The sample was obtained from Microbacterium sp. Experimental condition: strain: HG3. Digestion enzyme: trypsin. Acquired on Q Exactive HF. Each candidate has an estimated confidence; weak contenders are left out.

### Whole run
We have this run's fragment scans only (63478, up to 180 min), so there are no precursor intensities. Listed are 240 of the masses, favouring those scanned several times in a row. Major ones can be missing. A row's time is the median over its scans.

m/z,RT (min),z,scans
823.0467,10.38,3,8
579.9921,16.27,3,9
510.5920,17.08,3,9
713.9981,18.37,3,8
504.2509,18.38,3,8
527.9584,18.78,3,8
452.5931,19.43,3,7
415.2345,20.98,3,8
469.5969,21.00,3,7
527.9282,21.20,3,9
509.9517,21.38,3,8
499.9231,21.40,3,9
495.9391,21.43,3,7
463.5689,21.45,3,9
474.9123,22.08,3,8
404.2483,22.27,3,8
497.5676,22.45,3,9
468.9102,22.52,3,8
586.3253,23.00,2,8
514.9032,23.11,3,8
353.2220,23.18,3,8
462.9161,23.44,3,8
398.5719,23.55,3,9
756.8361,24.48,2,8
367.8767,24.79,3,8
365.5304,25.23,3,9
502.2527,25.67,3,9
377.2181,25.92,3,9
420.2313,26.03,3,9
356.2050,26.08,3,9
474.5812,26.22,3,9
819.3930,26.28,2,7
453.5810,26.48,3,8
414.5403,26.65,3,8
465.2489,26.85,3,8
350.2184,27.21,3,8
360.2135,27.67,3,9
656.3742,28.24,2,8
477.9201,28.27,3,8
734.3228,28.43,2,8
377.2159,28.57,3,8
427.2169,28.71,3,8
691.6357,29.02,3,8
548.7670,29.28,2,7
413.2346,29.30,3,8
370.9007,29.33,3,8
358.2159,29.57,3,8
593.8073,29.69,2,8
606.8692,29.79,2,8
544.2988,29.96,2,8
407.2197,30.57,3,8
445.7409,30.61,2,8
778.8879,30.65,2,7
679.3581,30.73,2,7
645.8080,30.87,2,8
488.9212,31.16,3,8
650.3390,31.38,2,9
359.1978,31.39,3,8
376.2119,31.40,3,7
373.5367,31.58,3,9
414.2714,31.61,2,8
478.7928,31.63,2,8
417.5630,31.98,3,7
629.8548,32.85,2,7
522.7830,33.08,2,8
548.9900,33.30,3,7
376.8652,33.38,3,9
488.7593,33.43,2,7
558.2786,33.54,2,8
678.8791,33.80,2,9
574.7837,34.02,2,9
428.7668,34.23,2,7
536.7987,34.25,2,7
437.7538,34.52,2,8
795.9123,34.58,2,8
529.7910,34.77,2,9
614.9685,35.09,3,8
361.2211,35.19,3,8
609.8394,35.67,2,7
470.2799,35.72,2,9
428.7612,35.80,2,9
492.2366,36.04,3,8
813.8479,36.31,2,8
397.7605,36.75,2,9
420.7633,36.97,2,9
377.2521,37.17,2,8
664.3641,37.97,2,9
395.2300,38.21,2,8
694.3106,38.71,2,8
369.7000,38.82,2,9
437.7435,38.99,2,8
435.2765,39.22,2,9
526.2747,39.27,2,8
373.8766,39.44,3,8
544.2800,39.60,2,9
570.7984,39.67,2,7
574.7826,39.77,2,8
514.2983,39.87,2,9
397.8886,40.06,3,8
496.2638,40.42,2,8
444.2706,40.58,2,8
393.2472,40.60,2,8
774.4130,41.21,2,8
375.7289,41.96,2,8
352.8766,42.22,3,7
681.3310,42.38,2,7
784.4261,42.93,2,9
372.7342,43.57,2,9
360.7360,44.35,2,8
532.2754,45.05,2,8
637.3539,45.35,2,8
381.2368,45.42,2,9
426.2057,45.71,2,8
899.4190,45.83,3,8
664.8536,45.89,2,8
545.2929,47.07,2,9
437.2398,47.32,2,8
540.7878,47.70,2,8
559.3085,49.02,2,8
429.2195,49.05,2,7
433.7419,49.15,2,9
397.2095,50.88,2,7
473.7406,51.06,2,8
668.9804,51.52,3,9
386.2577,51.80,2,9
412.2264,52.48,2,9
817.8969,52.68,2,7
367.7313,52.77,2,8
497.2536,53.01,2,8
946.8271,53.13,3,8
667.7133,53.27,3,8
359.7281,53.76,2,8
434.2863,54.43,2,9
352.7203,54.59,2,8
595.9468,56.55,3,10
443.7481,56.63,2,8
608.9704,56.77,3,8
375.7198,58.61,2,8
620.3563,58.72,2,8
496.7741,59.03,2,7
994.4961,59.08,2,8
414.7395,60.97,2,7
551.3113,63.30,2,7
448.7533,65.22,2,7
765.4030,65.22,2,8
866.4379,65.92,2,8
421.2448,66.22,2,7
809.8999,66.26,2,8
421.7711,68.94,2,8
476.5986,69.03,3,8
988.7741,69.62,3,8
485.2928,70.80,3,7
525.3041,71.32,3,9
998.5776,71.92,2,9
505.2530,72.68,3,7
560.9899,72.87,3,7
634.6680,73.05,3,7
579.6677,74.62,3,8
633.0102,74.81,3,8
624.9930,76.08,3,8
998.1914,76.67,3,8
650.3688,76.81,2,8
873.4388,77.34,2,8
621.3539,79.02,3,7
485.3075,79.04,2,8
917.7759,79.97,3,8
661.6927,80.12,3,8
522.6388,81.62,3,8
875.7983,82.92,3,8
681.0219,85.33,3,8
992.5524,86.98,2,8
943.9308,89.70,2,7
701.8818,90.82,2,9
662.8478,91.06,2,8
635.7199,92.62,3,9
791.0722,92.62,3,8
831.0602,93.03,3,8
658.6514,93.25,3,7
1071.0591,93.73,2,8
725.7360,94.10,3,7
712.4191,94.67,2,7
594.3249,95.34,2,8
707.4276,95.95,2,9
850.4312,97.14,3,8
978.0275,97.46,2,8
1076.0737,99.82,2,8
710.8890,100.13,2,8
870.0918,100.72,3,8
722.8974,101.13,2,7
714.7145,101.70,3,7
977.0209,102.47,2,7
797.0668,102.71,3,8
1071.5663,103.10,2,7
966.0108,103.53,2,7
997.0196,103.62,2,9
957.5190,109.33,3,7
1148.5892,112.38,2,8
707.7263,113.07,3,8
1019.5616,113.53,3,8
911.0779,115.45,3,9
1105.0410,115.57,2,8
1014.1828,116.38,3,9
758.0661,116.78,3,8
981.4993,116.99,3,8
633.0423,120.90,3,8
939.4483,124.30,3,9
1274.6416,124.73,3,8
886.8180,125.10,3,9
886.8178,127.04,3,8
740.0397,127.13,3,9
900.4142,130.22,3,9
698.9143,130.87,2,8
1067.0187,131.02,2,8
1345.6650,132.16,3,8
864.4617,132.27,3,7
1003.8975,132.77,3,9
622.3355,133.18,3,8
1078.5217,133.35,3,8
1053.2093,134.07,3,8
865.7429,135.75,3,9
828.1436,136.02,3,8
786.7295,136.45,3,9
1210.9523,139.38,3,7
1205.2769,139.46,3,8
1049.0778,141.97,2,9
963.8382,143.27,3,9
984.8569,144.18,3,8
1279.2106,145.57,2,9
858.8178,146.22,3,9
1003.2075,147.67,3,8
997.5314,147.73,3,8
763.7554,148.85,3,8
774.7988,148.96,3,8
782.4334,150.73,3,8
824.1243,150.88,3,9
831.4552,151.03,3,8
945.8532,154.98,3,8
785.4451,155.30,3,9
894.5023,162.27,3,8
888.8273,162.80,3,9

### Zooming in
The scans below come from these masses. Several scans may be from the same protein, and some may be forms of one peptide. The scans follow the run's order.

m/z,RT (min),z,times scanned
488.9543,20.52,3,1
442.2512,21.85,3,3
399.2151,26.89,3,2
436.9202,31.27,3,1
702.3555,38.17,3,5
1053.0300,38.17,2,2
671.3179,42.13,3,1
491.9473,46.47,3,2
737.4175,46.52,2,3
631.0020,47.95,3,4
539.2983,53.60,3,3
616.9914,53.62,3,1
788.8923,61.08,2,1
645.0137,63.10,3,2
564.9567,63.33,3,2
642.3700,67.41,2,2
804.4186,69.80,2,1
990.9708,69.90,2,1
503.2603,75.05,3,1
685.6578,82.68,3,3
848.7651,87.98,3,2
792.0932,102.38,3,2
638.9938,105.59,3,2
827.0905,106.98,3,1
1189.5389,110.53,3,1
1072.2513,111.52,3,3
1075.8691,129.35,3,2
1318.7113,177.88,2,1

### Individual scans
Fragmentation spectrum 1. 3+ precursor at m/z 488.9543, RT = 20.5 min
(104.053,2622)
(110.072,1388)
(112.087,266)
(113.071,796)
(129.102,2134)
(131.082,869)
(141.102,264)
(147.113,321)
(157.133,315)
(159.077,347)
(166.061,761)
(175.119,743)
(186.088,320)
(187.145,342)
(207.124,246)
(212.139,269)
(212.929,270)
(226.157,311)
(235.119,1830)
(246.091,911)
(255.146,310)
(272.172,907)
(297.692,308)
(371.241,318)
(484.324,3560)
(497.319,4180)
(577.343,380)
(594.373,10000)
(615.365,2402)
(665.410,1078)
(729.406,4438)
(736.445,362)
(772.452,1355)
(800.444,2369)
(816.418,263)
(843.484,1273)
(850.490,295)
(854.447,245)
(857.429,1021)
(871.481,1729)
Peak labels: imm. M at 104.053, imm. R-NH3 at 112.087, y1 at 175.119, NA internal at 186.088, PK internal at 226.157, MN internal at 246.091, y2-NH3 at 255.146, y2 at 272.172, y5++ at 297.692, b3 at 371.241, b4 at 484.324, y4 at 497.319, y5-NH3 at 577.343, y5 at 594.373, b5 at 615.365, y6 at 665.410, b6 at 729.406, y7 at 736.445, a7 at 772.452, b7 at 800.444, a8 at 843.484, y8 at 850.490, b8-NH3 at 854.447, b8 at 871.481
Peptide call: RTLLMNAAPPKPR, probability 0.99

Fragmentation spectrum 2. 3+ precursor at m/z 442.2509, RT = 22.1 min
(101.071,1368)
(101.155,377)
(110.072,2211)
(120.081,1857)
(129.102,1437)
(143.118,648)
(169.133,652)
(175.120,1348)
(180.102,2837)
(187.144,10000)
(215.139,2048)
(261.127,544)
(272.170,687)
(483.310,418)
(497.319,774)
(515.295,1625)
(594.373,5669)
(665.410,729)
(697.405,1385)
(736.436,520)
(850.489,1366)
Relative to scan 1, the neutral mass is about 140.11 Da lighter. The peaks in common include that scan's y1, y2, y4, y5, y6 and y8.
Peak labels: y1 at 175.120, a2 at 187.144, b2 at 215.139, LM[+15.9949] internal at 261.127, y2 at 272.170, y4 at 497.319, y5 at 594.373, y6 at 665.410, y8 at 850.489
Peptide call: TLLM[+15.9949]NAAPPKPR, probability 0.99

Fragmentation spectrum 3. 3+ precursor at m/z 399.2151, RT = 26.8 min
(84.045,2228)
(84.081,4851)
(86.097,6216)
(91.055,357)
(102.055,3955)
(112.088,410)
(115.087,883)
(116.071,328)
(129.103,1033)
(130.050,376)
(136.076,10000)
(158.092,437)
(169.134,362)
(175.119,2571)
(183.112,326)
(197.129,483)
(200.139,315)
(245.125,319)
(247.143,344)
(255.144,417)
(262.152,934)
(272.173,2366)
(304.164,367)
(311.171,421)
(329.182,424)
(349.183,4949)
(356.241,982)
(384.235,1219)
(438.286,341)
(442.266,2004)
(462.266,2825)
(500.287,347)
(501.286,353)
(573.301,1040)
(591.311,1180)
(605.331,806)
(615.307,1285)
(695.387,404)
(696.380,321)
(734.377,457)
Peak labels: imm. E-H2O at 84.045, imm. K-NH3 at 84.081, imm. L/I at 86.097, imm. E at 102.055, imm. R-NH3 at 112.088, imm. Y at 136.076, y1-NH3 at 158.092, y1 at 175.119, b2-NH3 at 183.112, b2 at 200.139, y2-NH3 at 245.125, y2 at 262.152, b3-H2O at 311.171, b3 at 329.182, y3 at 349.183, b4 at 442.266, y4 at 462.266, y5-H2O at 573.301, y5 at 591.311, b5 at 605.331, b6 at 734.377
Peptide call: KAELYELSSR, probability 0.99

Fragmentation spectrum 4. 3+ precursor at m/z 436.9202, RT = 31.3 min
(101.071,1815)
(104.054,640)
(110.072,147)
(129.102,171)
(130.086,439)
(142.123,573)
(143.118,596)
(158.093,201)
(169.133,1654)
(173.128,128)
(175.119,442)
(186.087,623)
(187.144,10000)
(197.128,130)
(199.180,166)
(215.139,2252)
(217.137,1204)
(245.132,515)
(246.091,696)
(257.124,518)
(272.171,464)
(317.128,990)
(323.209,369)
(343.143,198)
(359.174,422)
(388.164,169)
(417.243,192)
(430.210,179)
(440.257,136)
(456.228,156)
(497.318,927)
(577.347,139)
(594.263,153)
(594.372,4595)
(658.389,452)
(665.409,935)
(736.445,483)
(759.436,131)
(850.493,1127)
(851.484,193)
Relative to scan 2, the neutral mass is about 15.99 Da lighter. Recurring here: scan 2's b2, y1, y2, y4, y5, y6 and y8.
Peak labels: imm. M at 104.054, y1-NH3 at 158.093, y1 at 175.119, NA internal at 186.087, a2 at 187.144, b2-H2O at 197.128, b2 at 215.139, LM-CO internal at 217.137, LM internal at 245.132, MN internal at 246.091, NAA internal at 257.124, y2 at 272.171, MNA internal at 317.128, PPK internal at 323.209, LMN internal at 359.174, MNAA internal at 388.164, LMNA internal at 430.210, y4 at 497.318, y5-NH3 at 577.347, y5 at 594.372, y6 at 665.409, y7 at 736.445, y8 at 850.493
Peptide call: TLLMNAAPPKPR, probability 0.99

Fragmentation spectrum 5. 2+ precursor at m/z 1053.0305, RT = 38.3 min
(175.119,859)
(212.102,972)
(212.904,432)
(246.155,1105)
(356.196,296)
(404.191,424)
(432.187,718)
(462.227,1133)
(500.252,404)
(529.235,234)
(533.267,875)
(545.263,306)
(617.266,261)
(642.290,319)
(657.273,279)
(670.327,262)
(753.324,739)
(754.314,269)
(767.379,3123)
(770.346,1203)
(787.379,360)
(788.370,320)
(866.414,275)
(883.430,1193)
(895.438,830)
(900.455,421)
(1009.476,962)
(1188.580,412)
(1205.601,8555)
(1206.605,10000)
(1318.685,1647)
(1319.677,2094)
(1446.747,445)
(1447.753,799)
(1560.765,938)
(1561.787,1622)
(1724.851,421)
Peak labels: y1 at 175.119, PN internal at 212.102, y2 at 246.155, GPNY internal at 432.187, y4 at 462.227, y5 at 533.267, PNYNQ internal at 617.266, b6-NH3 at 642.290, y6 at 670.327, y7 at 767.379, b7-NH3 at 770.346, b7 at 787.379, b8-NH3 at 883.430, y8 at 895.438, b8 at 900.455, y9 at 1009.476, y11-NH3 at 1188.580, y11 at 1205.601, y11 isotope at 1206.605, y12 at 1318.685, y12 isotope at 1319.677, y13 at 1446.747
Peptide call: IGPNYNQLPVNQPHASEAR, probability 0.99

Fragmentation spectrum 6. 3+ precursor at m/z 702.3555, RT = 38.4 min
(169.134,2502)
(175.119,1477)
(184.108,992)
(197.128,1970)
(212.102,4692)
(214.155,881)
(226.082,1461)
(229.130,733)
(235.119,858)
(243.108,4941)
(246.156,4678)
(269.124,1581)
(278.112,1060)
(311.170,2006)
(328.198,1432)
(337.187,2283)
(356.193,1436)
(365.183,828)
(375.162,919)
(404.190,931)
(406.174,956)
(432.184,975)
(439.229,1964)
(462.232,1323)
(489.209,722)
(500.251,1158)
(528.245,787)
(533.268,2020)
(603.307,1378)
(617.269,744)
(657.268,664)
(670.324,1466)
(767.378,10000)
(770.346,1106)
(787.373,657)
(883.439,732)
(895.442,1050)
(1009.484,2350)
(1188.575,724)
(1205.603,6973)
Same neutral mass as scan 5, at another charge and at about the same time. Recurring here: scan 5's y2, y4, y5, y6, y7, y8, y9 and y11.
Peak labels: PV-CO internal at 169.134, y1 at 175.119, PN-CO internal at 184.108, PV internal at 197.128, PN internal at 212.102, y2-NH3 at 229.130, PH internal at 235.119, NQ internal at 243.108, y2 at 246.156, GPN internal at 269.124, NY internal at 278.112, PVN internal at 311.170, NQL internal at 356.193, b4-NH3 at 365.183, YNQ internal at 406.174, GPNY internal at 432.184, PVNQ internal at 439.229, y4 at 462.232, PNYN internal at 489.209, b5-NH3 at 528.245, y5 at 533.268, y11++ at 603.307, PNYNQ internal at 617.269, y6 at 670.324, y7 at 767.378, b7-NH3 at 770.346, b7 at 787.373, b8-NH3 at 883.439, y8 at 895.442, y9 at 1009.484, y11-NH3 at 1188.575, y11 at 1205.603
Peptide call: IGPNYNQLPVNQPHASEAR, probability 0.99

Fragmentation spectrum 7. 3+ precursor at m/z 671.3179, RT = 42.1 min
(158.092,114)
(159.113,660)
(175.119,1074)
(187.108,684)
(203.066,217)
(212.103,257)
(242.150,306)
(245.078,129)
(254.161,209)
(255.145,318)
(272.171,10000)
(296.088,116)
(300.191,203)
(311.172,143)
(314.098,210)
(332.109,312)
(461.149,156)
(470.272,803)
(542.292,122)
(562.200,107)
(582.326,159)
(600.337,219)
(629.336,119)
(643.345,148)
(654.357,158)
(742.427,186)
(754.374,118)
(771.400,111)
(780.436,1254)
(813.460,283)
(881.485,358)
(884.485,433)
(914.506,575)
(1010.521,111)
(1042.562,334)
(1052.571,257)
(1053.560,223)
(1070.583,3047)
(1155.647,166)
Peak labels: y1-NH3 at 158.092, y1 at 175.119, NP internal at 212.103, y2-H2O at 254.161, y2-NH3 at 255.145, y2 at 272.171, y5 at 643.345, y6-NH3 at 754.374, y6 at 771.400
Peptide call: MSNFAFNNPAFQKQDPR, probability 0.90

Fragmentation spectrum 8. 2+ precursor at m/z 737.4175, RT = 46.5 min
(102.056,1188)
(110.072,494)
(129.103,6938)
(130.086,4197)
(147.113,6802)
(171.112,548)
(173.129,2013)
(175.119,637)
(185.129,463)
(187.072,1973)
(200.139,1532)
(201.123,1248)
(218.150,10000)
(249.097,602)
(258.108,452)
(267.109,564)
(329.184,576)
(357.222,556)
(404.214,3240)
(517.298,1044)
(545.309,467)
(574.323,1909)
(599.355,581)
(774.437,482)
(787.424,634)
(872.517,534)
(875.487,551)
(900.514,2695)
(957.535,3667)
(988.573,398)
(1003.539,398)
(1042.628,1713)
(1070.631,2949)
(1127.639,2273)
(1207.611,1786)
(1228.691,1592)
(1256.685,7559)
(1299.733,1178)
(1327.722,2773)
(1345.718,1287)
Peak labels: imm. E at 102.056, y1-H2O at 129.103, y1-NH3 at 130.086, y1 at 147.113, LG internal at 171.112, a2 at 173.129, GE internal at 187.072, y2-H2O at 200.139, b2 at 201.123, y2 at 218.150, GEA internal at 258.108, y3-H2O at 329.184, b3 at 357.222, y4 at 404.214, y5 at 517.298, y6 at 574.323, b5 at 599.355, y8 at 774.437, b7 at 787.424, a8 at 872.517, y9 at 875.487, b8 at 900.514, b9 at 957.535, y10 at 988.573, b11 at 1127.639, a12 at 1228.691, b12 at 1256.685, a13 at 1299.733, b13 at 1327.722
Peptide call: TVRELTSLGLGEAK, probability 0.99

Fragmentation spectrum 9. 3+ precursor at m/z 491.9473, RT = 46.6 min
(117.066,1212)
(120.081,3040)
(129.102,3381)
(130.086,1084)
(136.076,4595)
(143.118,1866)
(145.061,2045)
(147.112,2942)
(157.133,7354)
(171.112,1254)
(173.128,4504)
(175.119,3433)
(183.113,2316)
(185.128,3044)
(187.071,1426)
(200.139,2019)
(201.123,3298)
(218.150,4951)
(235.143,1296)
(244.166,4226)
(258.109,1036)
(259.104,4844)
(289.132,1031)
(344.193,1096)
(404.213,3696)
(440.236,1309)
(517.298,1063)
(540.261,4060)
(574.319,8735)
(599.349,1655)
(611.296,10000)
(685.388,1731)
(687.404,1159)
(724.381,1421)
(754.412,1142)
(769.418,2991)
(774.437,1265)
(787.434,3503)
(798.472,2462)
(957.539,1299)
The same neutral mass as scan 8, in a different charge state and at about the same time. The peaks in common include scan 8's b7, b9, y1, y2, y4, y5, y6 and y8.
Peak labels: y1-H2O at 129.102, y1-NH3 at 130.086, y1 at 147.112, a2 at 173.128, b2-H2O at 183.113, y2-H2O at 200.139, b2 at 201.123, y2 at 218.150, GEA internal at 258.109, y4 at 404.213, y5 at 517.298, y6 at 574.319, b5 at 599.349, y7 at 687.404, b7-H2O at 769.418, y8 at 774.437, b7 at 787.434, b9 at 957.539
Peptide call: TVRELTSLGLGEAK, probability 0.99
Probable second peptide in the scan: SGNIASFMR, 2+, precursor 491.74. Ions: b2 at 145.061, y1 at 175.119, b3 at 259.104, y4 at 540.261, y5 at 611.296, y6 at 724.381

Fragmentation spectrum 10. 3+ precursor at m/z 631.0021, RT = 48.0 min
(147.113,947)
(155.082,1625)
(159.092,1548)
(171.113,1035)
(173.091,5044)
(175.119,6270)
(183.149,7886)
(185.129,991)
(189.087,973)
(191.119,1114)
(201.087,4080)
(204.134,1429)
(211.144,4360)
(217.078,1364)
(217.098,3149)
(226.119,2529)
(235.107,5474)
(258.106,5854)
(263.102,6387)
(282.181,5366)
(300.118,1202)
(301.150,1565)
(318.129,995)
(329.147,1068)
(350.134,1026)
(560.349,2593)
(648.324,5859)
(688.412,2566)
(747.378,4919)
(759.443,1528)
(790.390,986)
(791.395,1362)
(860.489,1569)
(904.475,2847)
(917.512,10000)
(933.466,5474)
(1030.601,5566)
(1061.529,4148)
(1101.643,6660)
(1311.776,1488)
Peak labels: y1 at 175.119, a2 at 235.107, b2 at 263.102, PIA internal at 282.181, SET-H2O internal at 300.118, TAQ internal at 301.150, SET internal at 318.129, b3 at 350.134, y5 at 560.349, y6 at 688.412, y7 at 759.443, y8 at 860.489, y9 at 917.512, y10 at 1030.601, y11 at 1101.643, y13 at 1311.776
Peptide call: FDSETPIALGTAQGTVKR, probability 0.99
Probable second peptide in the scan: AEGAWVTDVEGK, 2+, precursor 631.31. Ions: y1 at 147.113, b2 at 201.087, y2 at 204.134, b3 at 258.106, b4 at 329.147, y6 at 648.324, y8 at 933.466, y10 at 1061.529

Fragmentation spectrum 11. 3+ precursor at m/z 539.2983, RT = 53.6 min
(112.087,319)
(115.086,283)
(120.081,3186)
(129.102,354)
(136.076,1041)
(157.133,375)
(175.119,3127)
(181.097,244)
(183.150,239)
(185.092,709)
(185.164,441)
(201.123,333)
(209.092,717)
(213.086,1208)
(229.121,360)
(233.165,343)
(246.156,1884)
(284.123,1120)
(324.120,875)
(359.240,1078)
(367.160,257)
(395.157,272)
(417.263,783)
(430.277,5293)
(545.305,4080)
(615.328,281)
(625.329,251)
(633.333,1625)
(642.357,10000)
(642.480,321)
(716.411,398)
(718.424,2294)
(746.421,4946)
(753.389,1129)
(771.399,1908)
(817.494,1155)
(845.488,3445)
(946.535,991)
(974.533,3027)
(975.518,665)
Peak labels: imm. R-NH3 at 112.087, imm. F at 120.081, y1 at 175.119, PD-CO internal at 185.092, SI internal at 201.123, PD internal at 213.086, a2 at 233.165, y2 at 246.156, PDA internal at 284.123, y3 at 359.240, b3 at 417.263, y4 at 430.277, y5 at 545.305, b5-H2O at 615.328, y6-NH3 at 625.329, b5 at 633.333, y6 at 642.357, a6 at 718.424, b6 at 746.421, y7-H2O at 753.389, y7 at 771.399, a7 at 817.494, b7 at 845.488, a8 at 946.535, b8 at 974.533
Peptide call: FLRESIVEPDAIAR, probability 0.99

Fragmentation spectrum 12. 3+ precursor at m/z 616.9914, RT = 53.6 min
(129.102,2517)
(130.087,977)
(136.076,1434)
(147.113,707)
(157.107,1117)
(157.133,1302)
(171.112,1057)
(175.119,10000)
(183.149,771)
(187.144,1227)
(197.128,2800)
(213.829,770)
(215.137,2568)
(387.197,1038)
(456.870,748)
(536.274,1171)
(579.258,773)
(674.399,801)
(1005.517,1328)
Peak labels: imm. Y at 136.076, y1-H2O at 157.107, GL internal at 171.112, y1 at 175.119, y3 at 387.197, b5 at 674.399, b8 at 1005.517
Peptide call: RILYQMAEMGLRPDR, probability 0.90

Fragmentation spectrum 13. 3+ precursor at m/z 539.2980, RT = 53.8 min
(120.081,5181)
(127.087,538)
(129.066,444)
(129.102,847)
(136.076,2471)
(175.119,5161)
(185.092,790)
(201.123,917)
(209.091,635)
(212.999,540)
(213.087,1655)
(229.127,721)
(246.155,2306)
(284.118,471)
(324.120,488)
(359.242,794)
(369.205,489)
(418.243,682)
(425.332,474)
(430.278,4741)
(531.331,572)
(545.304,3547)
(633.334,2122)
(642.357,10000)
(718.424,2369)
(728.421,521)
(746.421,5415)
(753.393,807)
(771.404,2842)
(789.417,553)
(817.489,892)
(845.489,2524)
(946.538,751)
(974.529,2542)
The same precursor as scan 11 and at about the same time. Shared peaks include that scan's b8, y1, y2, y3, y4, y5, y6 and y7.
Peak labels: imm. F at 120.081, y1 at 175.119, PD-CO internal at 185.092, SI internal at 201.123, PD internal at 213.087, y2-NH3 at 229.127, y2 at 246.155, y3 at 359.242, y4 at 430.278, y5 at 545.304, b5 at 633.334, y6 at 642.357, a6 at 718.424, b6 at 746.421, y7-H2O at 753.393, y7 at 771.404, a7 at 817.489, b7 at 845.489, a8 at 946.538, b8 at 974.529
Peptide call: FLRESIVEPDAIAR, probability 0.99

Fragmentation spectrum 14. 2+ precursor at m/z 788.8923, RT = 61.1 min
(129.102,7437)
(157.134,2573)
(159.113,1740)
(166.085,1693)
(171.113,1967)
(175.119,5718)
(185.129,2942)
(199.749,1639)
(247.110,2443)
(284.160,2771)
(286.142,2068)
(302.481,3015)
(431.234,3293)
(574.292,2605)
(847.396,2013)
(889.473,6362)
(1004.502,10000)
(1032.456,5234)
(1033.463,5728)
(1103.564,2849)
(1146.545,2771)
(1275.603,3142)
Peak labels: LG internal at 171.113, y1 at 175.119, b3-H2O at 284.160, LGD internal at 286.142, y5 at 574.292, y8 at 889.473, y9 at 1004.502, y10 at 1103.564, y12 at 1275.603
Peptide call: STLGDVDTTLGDVQR, probability 0.90

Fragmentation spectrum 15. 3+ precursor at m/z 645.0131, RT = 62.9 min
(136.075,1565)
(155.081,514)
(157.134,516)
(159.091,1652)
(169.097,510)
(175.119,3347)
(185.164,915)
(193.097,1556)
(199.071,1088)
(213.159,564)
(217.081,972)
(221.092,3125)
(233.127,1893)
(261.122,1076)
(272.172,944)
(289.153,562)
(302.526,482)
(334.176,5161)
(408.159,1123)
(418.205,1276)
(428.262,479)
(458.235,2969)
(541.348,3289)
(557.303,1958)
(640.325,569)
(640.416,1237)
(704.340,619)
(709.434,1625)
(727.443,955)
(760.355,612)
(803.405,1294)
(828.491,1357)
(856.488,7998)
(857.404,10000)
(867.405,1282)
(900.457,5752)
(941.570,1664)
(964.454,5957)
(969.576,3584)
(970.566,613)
Peak labels: imm. Y at 136.075, GP internal at 155.081, y1 at 175.119, IV-CO internal at 185.164, SE-H2O internal at 199.071, IV internal at 213.159, SE internal at 217.081, PY-CO internal at 233.127, PY internal at 261.122, PYM[+15.9949] internal at 408.159, b4 at 428.262, y4 at 458.235, b5 at 541.348, y5 at 557.303, b6 at 640.416, y6 at 704.340, b7-H2O at 709.434, b7 at 727.443, y7-CH4SO at 803.405, a8 at 828.491, b8 at 856.488, y7 at 867.405, y8-CH4SO at 900.457, y8 at 964.454, b9 at 969.576
Peptide call: RTGIIVSELPYM[+15.9949]VGPER, probability 0.99

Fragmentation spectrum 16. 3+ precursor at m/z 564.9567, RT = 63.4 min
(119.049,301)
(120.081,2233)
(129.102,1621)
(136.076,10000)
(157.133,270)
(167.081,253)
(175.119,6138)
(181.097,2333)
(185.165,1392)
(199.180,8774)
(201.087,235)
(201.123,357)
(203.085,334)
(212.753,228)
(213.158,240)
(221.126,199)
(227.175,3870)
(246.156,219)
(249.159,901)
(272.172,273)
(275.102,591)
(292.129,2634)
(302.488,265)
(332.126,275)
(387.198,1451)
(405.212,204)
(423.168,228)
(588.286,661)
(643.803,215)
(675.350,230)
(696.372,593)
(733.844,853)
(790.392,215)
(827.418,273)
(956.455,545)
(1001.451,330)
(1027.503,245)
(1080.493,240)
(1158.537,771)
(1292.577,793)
Peak labels: imm. Y at 136.076, y1 at 175.119, a2 at 199.180, AE internal at 201.087, MA internal at 203.085, b2 at 227.175, YQ internal at 292.129, MAE internal at 332.126, y3 at 387.198, LYQ internal at 405.212, YQM internal at 423.168, y10++ at 588.286, y11-NH3++ at 643.803, y6-NH3 at 696.372, y12++ at 733.844, y13++ at 790.392, y7-NH3 at 827.418, y8-NH3 at 956.455, y9-NH3 at 1027.503, y10-NH3 at 1158.537
Peptide call: ILYQMAEMGLRPDR, probability 0.90

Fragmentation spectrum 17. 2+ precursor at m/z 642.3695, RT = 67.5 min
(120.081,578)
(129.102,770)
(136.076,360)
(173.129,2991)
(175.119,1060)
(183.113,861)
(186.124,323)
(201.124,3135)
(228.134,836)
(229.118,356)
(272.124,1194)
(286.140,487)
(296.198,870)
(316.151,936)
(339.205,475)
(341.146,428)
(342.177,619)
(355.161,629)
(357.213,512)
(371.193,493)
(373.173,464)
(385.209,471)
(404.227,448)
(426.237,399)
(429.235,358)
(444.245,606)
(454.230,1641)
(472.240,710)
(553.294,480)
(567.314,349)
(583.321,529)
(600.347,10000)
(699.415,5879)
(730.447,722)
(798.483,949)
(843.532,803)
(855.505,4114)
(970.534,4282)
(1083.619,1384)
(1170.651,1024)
Peak labels: a2 at 173.129, y1 at 175.119, b2-H2O at 183.113, b2 at 201.124, LD internal at 229.118, DGV internal at 272.124, LDG internal at 286.140, b3-H2O at 296.198, SLD internal at 316.151, DGVV internal at 371.193, SLDG internal at 373.173, LDGV internal at 385.209, y4 at 404.227, PVGTA internal at 426.237, b4 at 429.235, b6-H2O at 567.314, y6-NH3 at 583.321, y6 at 600.347, y7 at 699.415, y8 at 798.483, y9 at 855.505, y10 at 970.534, y11 at 1083.619, y12 at 1170.651
Peptide call: ISLDGVVPVGTAR, probability 0.99

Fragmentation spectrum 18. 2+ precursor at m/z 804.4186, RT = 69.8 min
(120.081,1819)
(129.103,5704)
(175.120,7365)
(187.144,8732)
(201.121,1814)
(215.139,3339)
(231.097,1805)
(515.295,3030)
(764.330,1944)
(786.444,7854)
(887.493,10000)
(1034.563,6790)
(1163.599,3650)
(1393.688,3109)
Peak labels: imm. F at 120.081, y1 at 175.120, a2 at 187.144, b2 at 215.139, TE internal at 231.097, y5 at 515.295, y8 at 786.444, y9 at 887.493, y10 at 1034.563, y11 at 1163.599, y13 at 1393.688
Peptide call: TLTEEFTGTLGPSVR, probability 0.99

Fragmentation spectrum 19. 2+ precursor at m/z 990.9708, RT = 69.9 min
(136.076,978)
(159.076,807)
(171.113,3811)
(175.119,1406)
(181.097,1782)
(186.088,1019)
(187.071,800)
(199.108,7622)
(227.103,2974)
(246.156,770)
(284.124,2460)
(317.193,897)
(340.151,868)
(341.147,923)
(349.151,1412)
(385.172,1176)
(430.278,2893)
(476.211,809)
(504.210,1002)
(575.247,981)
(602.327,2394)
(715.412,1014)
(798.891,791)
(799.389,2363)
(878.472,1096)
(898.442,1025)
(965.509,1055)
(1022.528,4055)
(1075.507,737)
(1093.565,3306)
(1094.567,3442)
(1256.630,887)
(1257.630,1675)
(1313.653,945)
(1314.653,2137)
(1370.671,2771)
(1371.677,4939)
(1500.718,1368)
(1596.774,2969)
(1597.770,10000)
Peak labels: imm. Y at 136.076, a2 at 159.076, y1 at 175.119, b2 at 187.071, y2 at 246.156, b3 at 284.124, y3 at 317.193, PEGG internal at 341.147, GGYA internal at 349.151, b4 at 385.172, y4 at 430.278, PEGGY internal at 504.210, PEGGYA internal at 575.247, y6 at 602.327, y7 at 715.412, y16++ at 798.891, y8 at 878.472, y9 at 965.509, y10 at 1022.528, y11 at 1093.565, y11 isotope at 1094.567, y12 at 1256.630, y13 at 1313.653, y14 at 1370.671, y16 at 1596.774
Peptide call: GEPTPEGGYAGSYIGDLAAR, probability 0.99

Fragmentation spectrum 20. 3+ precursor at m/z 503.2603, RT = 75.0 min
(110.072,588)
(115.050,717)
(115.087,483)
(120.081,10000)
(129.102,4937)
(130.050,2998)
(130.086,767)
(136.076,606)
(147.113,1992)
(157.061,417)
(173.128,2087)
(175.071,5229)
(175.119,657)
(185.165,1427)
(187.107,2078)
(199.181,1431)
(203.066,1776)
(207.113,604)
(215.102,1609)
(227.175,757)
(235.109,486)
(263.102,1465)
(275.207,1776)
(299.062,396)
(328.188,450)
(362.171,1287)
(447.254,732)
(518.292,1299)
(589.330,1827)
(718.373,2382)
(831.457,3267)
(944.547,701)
Peak labels: imm. F at 120.081, y1-H2O at 129.102, y1-NH3 at 130.086, y1 at 147.113, a2 at 175.071, y3-NH3++ at 187.107, IL-CO internal at 199.181, b2 at 203.066, SF-CO internal at 207.113, DV internal at 215.102, IL internal at 227.175, SF internal at 235.109, FD internal at 263.102, y2 at 275.207, DVI internal at 328.188, FDV internal at 362.171, y4 at 447.254, y5 at 518.292, y6 at 589.330, y7 at 718.373, y8 at 831.457, y9 at 944.547
Peptide call: DSFDVILEAAGDKK, probability 0.99

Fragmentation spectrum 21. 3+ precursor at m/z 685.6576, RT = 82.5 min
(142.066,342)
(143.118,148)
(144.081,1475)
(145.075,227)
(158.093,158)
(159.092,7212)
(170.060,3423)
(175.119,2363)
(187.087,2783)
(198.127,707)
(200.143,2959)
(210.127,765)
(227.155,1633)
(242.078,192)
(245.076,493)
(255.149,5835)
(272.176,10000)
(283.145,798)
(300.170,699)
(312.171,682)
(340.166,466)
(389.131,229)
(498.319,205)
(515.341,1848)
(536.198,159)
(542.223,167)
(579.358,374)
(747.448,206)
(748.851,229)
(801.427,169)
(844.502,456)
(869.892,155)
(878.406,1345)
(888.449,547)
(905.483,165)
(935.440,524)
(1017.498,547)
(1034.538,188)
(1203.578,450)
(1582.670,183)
Peak labels: y1-NH3 at 158.093, imm. W at 159.092, y1 at 175.119, DE internal at 245.076, a2 at 272.176, b2 at 300.170, GSDE internal at 389.131, y4-NH3 at 498.319, y4 at 515.341, y12++ at 748.851, y7-NH3 at 801.427, y15-NH3++ at 869.892, y15++ at 878.406, y8-NH3 at 888.449, y8 at 905.483, y9-NH3 at 1017.498, y9 at 1034.538, y10-NH3 at 1203.578
Peptide call: WIGSDEFWESSTDALRR, probability 0.90

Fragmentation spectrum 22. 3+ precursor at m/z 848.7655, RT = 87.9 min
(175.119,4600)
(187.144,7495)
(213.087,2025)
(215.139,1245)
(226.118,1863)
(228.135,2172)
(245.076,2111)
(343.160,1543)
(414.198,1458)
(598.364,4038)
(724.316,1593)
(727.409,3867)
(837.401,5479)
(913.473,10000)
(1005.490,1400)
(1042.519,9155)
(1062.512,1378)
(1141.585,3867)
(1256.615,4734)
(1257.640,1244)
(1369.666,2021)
Peak labels: y1 at 175.119, PAG internal at 226.118, y6 at 598.364, b5 at 724.316, y7 at 727.409, b6 at 837.401, y9 at 913.473, b8 at 1005.490, y10 at 1042.519, b9 at 1062.512, y11 at 1141.585, y12 at 1256.615
Peptide call: HRDWELPAGLLDVEGEEPLAAAR, probability 0.99

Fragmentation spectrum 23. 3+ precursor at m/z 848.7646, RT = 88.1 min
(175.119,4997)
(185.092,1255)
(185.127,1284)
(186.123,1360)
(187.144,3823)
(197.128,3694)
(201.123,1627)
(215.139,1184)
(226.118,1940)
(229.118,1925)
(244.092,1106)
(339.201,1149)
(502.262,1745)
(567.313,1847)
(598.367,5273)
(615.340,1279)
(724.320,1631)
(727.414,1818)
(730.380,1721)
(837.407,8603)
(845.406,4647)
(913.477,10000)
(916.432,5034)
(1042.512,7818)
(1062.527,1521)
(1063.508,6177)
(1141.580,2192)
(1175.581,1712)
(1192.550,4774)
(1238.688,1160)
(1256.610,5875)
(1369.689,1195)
Same precursor as scan 22 and at about the same time. The peaks in common include that scan's b9, y1, y6, y7, y9, y10, y11 and y12.
Peak labels: y1 at 175.119, LA internal at 185.127, LD-CO internal at 201.123, PAG internal at 226.118, LD internal at 229.118, LPAG internal at 339.201, PAGLLD internal at 567.313, y6 at 598.367, b5 at 724.320, y7 at 727.414, b6 at 837.407, y9 at 913.477, b7-H2O at 916.432, y10 at 1042.512, b9 at 1062.527, y11 at 1141.580, b10 at 1175.581, y12 at 1256.610, y13 at 1369.689
Peptide call: HRDWELPAGLLDVEGEEPLAAAR, probability 0.99

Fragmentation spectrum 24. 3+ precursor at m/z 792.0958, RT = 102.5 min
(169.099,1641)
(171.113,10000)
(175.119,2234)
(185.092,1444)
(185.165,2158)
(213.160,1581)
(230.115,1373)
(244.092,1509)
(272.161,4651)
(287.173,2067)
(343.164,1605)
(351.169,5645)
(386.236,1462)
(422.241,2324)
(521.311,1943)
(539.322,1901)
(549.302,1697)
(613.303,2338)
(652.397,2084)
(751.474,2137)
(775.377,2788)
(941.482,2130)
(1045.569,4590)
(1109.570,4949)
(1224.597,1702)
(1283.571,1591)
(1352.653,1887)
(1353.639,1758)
Peak labels: PA internal at 169.099, b2 at 171.113, VL-CO internal at 185.165, VL internal at 213.160, GAD internal at 244.092, b3 at 272.161, y3-CH4SO at 287.173, VGAD internal at 343.164, y3 at 351.169, b6-H2O at 521.311, b6 at 539.322, y5-CH4SO at 549.302, y5 at 613.303, y8 at 941.482, y10-CH4SO at 1045.569, y10 at 1109.570, y11 at 1224.597, y13 at 1352.653
Peptide call: GITPGIATVLVGADPASQLYVGM[+15.9949]K, probability 0.90

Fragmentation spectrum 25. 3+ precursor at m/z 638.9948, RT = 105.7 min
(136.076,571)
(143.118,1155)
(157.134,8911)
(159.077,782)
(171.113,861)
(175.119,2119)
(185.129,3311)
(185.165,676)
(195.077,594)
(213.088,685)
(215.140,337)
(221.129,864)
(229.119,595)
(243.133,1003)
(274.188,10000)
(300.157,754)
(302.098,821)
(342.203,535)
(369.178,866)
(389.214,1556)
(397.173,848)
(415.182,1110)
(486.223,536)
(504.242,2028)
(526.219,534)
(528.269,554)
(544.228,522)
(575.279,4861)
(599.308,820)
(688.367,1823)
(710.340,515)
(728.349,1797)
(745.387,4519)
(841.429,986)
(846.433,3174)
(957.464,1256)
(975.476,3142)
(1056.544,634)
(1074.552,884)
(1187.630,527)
Peak labels: GL-CO internal at 143.118, a2 at 157.134, TG internal at 159.077, GL internal at 171.113, y1 at 175.119, b2 at 185.129, IE-CO internal at 215.140, VE internal at 229.119, IE internal at 243.133, y2 at 274.188, GLE internal at 300.157, EDG internal at 302.098, ELV internal at 342.203, y3 at 389.214, IEDG internal at 415.182, b5 at 486.223, y4 at 504.242, y5 at 575.279, b6 at 599.308, y6 at 688.367, b7-H2O at 710.340, b7 at 728.349, y7 at 745.387, b8 at 841.429, y8 at 846.433, y9-H2O at 957.464, y9 at 975.476, y10-H2O at 1056.544, y10 at 1074.552, y11 at 1187.630
Peptide call: AIEDGLELVETGLADDVR, probability 0.99

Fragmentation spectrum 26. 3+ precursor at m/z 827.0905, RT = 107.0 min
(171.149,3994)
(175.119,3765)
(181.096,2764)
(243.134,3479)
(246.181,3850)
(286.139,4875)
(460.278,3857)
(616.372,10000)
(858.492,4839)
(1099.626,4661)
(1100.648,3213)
Peak labels: a2 at 171.149, LE internal at 243.134, y2 at 246.181, y4 at 460.278, y6 at 616.372, y8 at 858.492, y11 at 1099.626
Peptide call: VVM[+15.9949]TGAMTPTEVM[+15.9949]GALELGVDVVK, probability 0.25 / VVMTGAM[+15.9949]TPTEVM[+15.9949]GALELGVDVVK, probability 0.20 / VVM[+15.9949]TGAM[+15.9949]TPTEVMGALELGVDVVK, probability 0.15 / something unlisted, probability 0.40
The fragments leave the site open.

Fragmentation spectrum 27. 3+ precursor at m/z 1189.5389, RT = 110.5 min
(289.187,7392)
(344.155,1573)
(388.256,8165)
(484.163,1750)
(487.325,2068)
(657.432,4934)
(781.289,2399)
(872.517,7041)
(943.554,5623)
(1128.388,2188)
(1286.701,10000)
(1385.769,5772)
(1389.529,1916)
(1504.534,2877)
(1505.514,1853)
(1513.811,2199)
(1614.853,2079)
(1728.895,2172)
Peak labels: none
Peptide call: unidentified
A peptide near this m/z would explain some peaks: GC[+57.0215]EHPAEAM[+15.9949]EFNDWFNTQVDDLASQGLVVAAK, 3+, precursor 1189.21. Ions: y3 at 289.187, y4 at 388.256, b4 at 484.163, y5 at 487.325, y7 at 657.432, b7 at 781.289, y9 at 872.517, y10 at 943.554, y13 at 1286.701, y14 at 1385.769, b12 at 1389.529

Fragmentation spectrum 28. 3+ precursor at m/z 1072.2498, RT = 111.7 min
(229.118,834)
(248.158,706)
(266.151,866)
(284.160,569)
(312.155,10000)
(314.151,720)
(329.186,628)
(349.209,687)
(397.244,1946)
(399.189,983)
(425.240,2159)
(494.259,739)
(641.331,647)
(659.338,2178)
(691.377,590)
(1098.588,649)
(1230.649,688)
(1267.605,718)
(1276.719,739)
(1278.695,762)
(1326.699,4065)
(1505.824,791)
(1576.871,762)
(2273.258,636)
Peak labels: y2 at 248.158, SPV-H2O internal at 266.151, SPV internal at 284.160, PVD internal at 312.155, b3-H2O at 314.151, y3 at 349.209, LPSV internal at 397.244, SPVD internal at 399.189, PVDL internal at 425.240, b6-H2O at 641.331, b6 at 659.338, y11 at 1276.719, y25++ at 1278.695, y14 at 1505.824, y15 at 1576.871, y22 at 2273.258
Peptide call: FSPVDLPSVPATSVQLAAGTPLRDYLGITTK, probability 0.60 / something unlisted, probability 0.40

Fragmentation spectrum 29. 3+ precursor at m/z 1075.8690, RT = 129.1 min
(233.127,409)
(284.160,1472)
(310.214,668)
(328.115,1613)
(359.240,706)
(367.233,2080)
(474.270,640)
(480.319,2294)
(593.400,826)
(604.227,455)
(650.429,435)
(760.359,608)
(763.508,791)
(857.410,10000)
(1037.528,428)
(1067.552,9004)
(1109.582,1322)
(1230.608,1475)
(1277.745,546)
Peak labels: none
Peptide call: no reliable match

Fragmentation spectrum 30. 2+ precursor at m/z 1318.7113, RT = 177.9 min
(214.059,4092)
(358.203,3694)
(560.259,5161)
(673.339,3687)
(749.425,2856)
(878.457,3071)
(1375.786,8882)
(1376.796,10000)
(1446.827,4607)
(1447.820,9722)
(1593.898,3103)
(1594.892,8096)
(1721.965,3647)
Peak labels: b5 at 560.259, b6 at 673.339, y6 at 749.425, y7 at 878.457, y12 at 1375.786, y12 isotope at 1376.796, y13 at 1446.827, y14 at 1593.898, y15 at 1721.965
Peptide call: LSTEELLEQFAGLTLIELNEFVK, probability 0.90

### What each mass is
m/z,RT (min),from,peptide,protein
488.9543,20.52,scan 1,RTLLMNAAPPKPR,DNA topoisomerase (ATP-hydrolyzing) (A0AAD3ZZX7)
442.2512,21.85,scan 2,TLLM[+15.9949]NAAPPKPR,DNA topoisomerase (ATP-hydrolyzing) (A0AAD3ZZX7)
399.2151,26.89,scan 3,KAELYELSSR,-
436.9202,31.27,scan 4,TLLMNAAPPKPR,DNA topoisomerase (ATP-hydrolyzing) (A0AAD3ZZX7)
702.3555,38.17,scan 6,IGPNYNQLPVNQPHASEAR,-
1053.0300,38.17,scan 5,IGPNYNQLPVNQPHASEAR,-
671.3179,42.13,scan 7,MSNFAFNNPAFQKQDPR,-
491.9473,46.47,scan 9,TVRELTSLGLGEAK,rplL
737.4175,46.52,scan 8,TVRELTSLGLGEAK,rplL
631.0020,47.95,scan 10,FDSETPIALGTAQGTVKR,DNA topoisomerase (ATP-hydrolyzing) (A0AAD3ZZX7)
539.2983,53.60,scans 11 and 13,FLRESIVEPDAIAR,-
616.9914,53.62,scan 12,RILYQMAEMGLRPDR,DNA topoisomerase (ATP-hydrolyzing) (A0AAD3ZZX7)
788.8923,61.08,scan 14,STLGDVDTTLGDVQR,-
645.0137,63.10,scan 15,RTGIIVSELPYM[+15.9949]VGPER,DNA topoisomerase (ATP-hydrolyzing) (A0AAD3ZZX7)
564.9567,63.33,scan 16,ILYQMAEMGLRPDR,DNA topoisomerase (ATP-hydrolyzing) (A0AAD3ZZX7)
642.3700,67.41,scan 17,ISLDGVVPVGTAR,-
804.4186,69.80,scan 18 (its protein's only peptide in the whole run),TLTEEFTGTLGPSVR,histidine kinase (A0AAJ5SGY5) (rests on one peptide)
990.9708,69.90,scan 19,GEPTPEGGYAGSYIGDLAAR,-
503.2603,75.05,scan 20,DSFDVILEAAGDKK,rplL
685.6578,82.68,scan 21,WIGSDEFWESSTDALRR,-
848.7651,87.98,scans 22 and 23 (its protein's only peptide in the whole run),HRDWELPAGLLDVEGEEPLAAAR,NUDIX hydrolase (A0ACD4BA02) (rests on one peptide)
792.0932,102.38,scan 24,GITPGIATVLVGADPASQLYVGM[+15.9949]K,folD
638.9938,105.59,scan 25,AIEDGLELVETGLADDVR,Polyprenyl synthetase family protein (A0AAD3X3J1)
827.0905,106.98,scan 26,VVM[+15.9949]TGAMTPTEVM[+15.9949]GALELGVDVVK (only a guess),-
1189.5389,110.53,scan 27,not assigned,-
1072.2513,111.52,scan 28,FSPVDLPSVPATSVQLAAGTPLRDYLGITTK (uncertain),"DNA topoisomerase (ATP-hydrolyzing) (A0AAD3ZZX7), if the peptide is right"
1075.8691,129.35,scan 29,not assigned,-
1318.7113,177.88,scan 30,LSTEELLEQFAGLTLIELNEFVK,rplL

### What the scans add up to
- Scans 1, 2, 4, 10, 12, 15 and 16: 6 peptides of DNA topoisomerase (ATP-hydrolyzing) (F6W70_08890, A0AAD3ZZX7, Microbacterium maritypicum). These scans cover residues 53-67, 260-276, 489-501 and 613-630 of its 813 residues. Scan 28 may belong here too.
- Scans 8, 9, 20 and 30: 3 peptides of 50S ribosomal protein L7/L12 (rplL, A0ACD4B4M9, Microbacterium maritypicum). These scans cover residues 4-26, 59-72 and 78-91 of its 127 residues.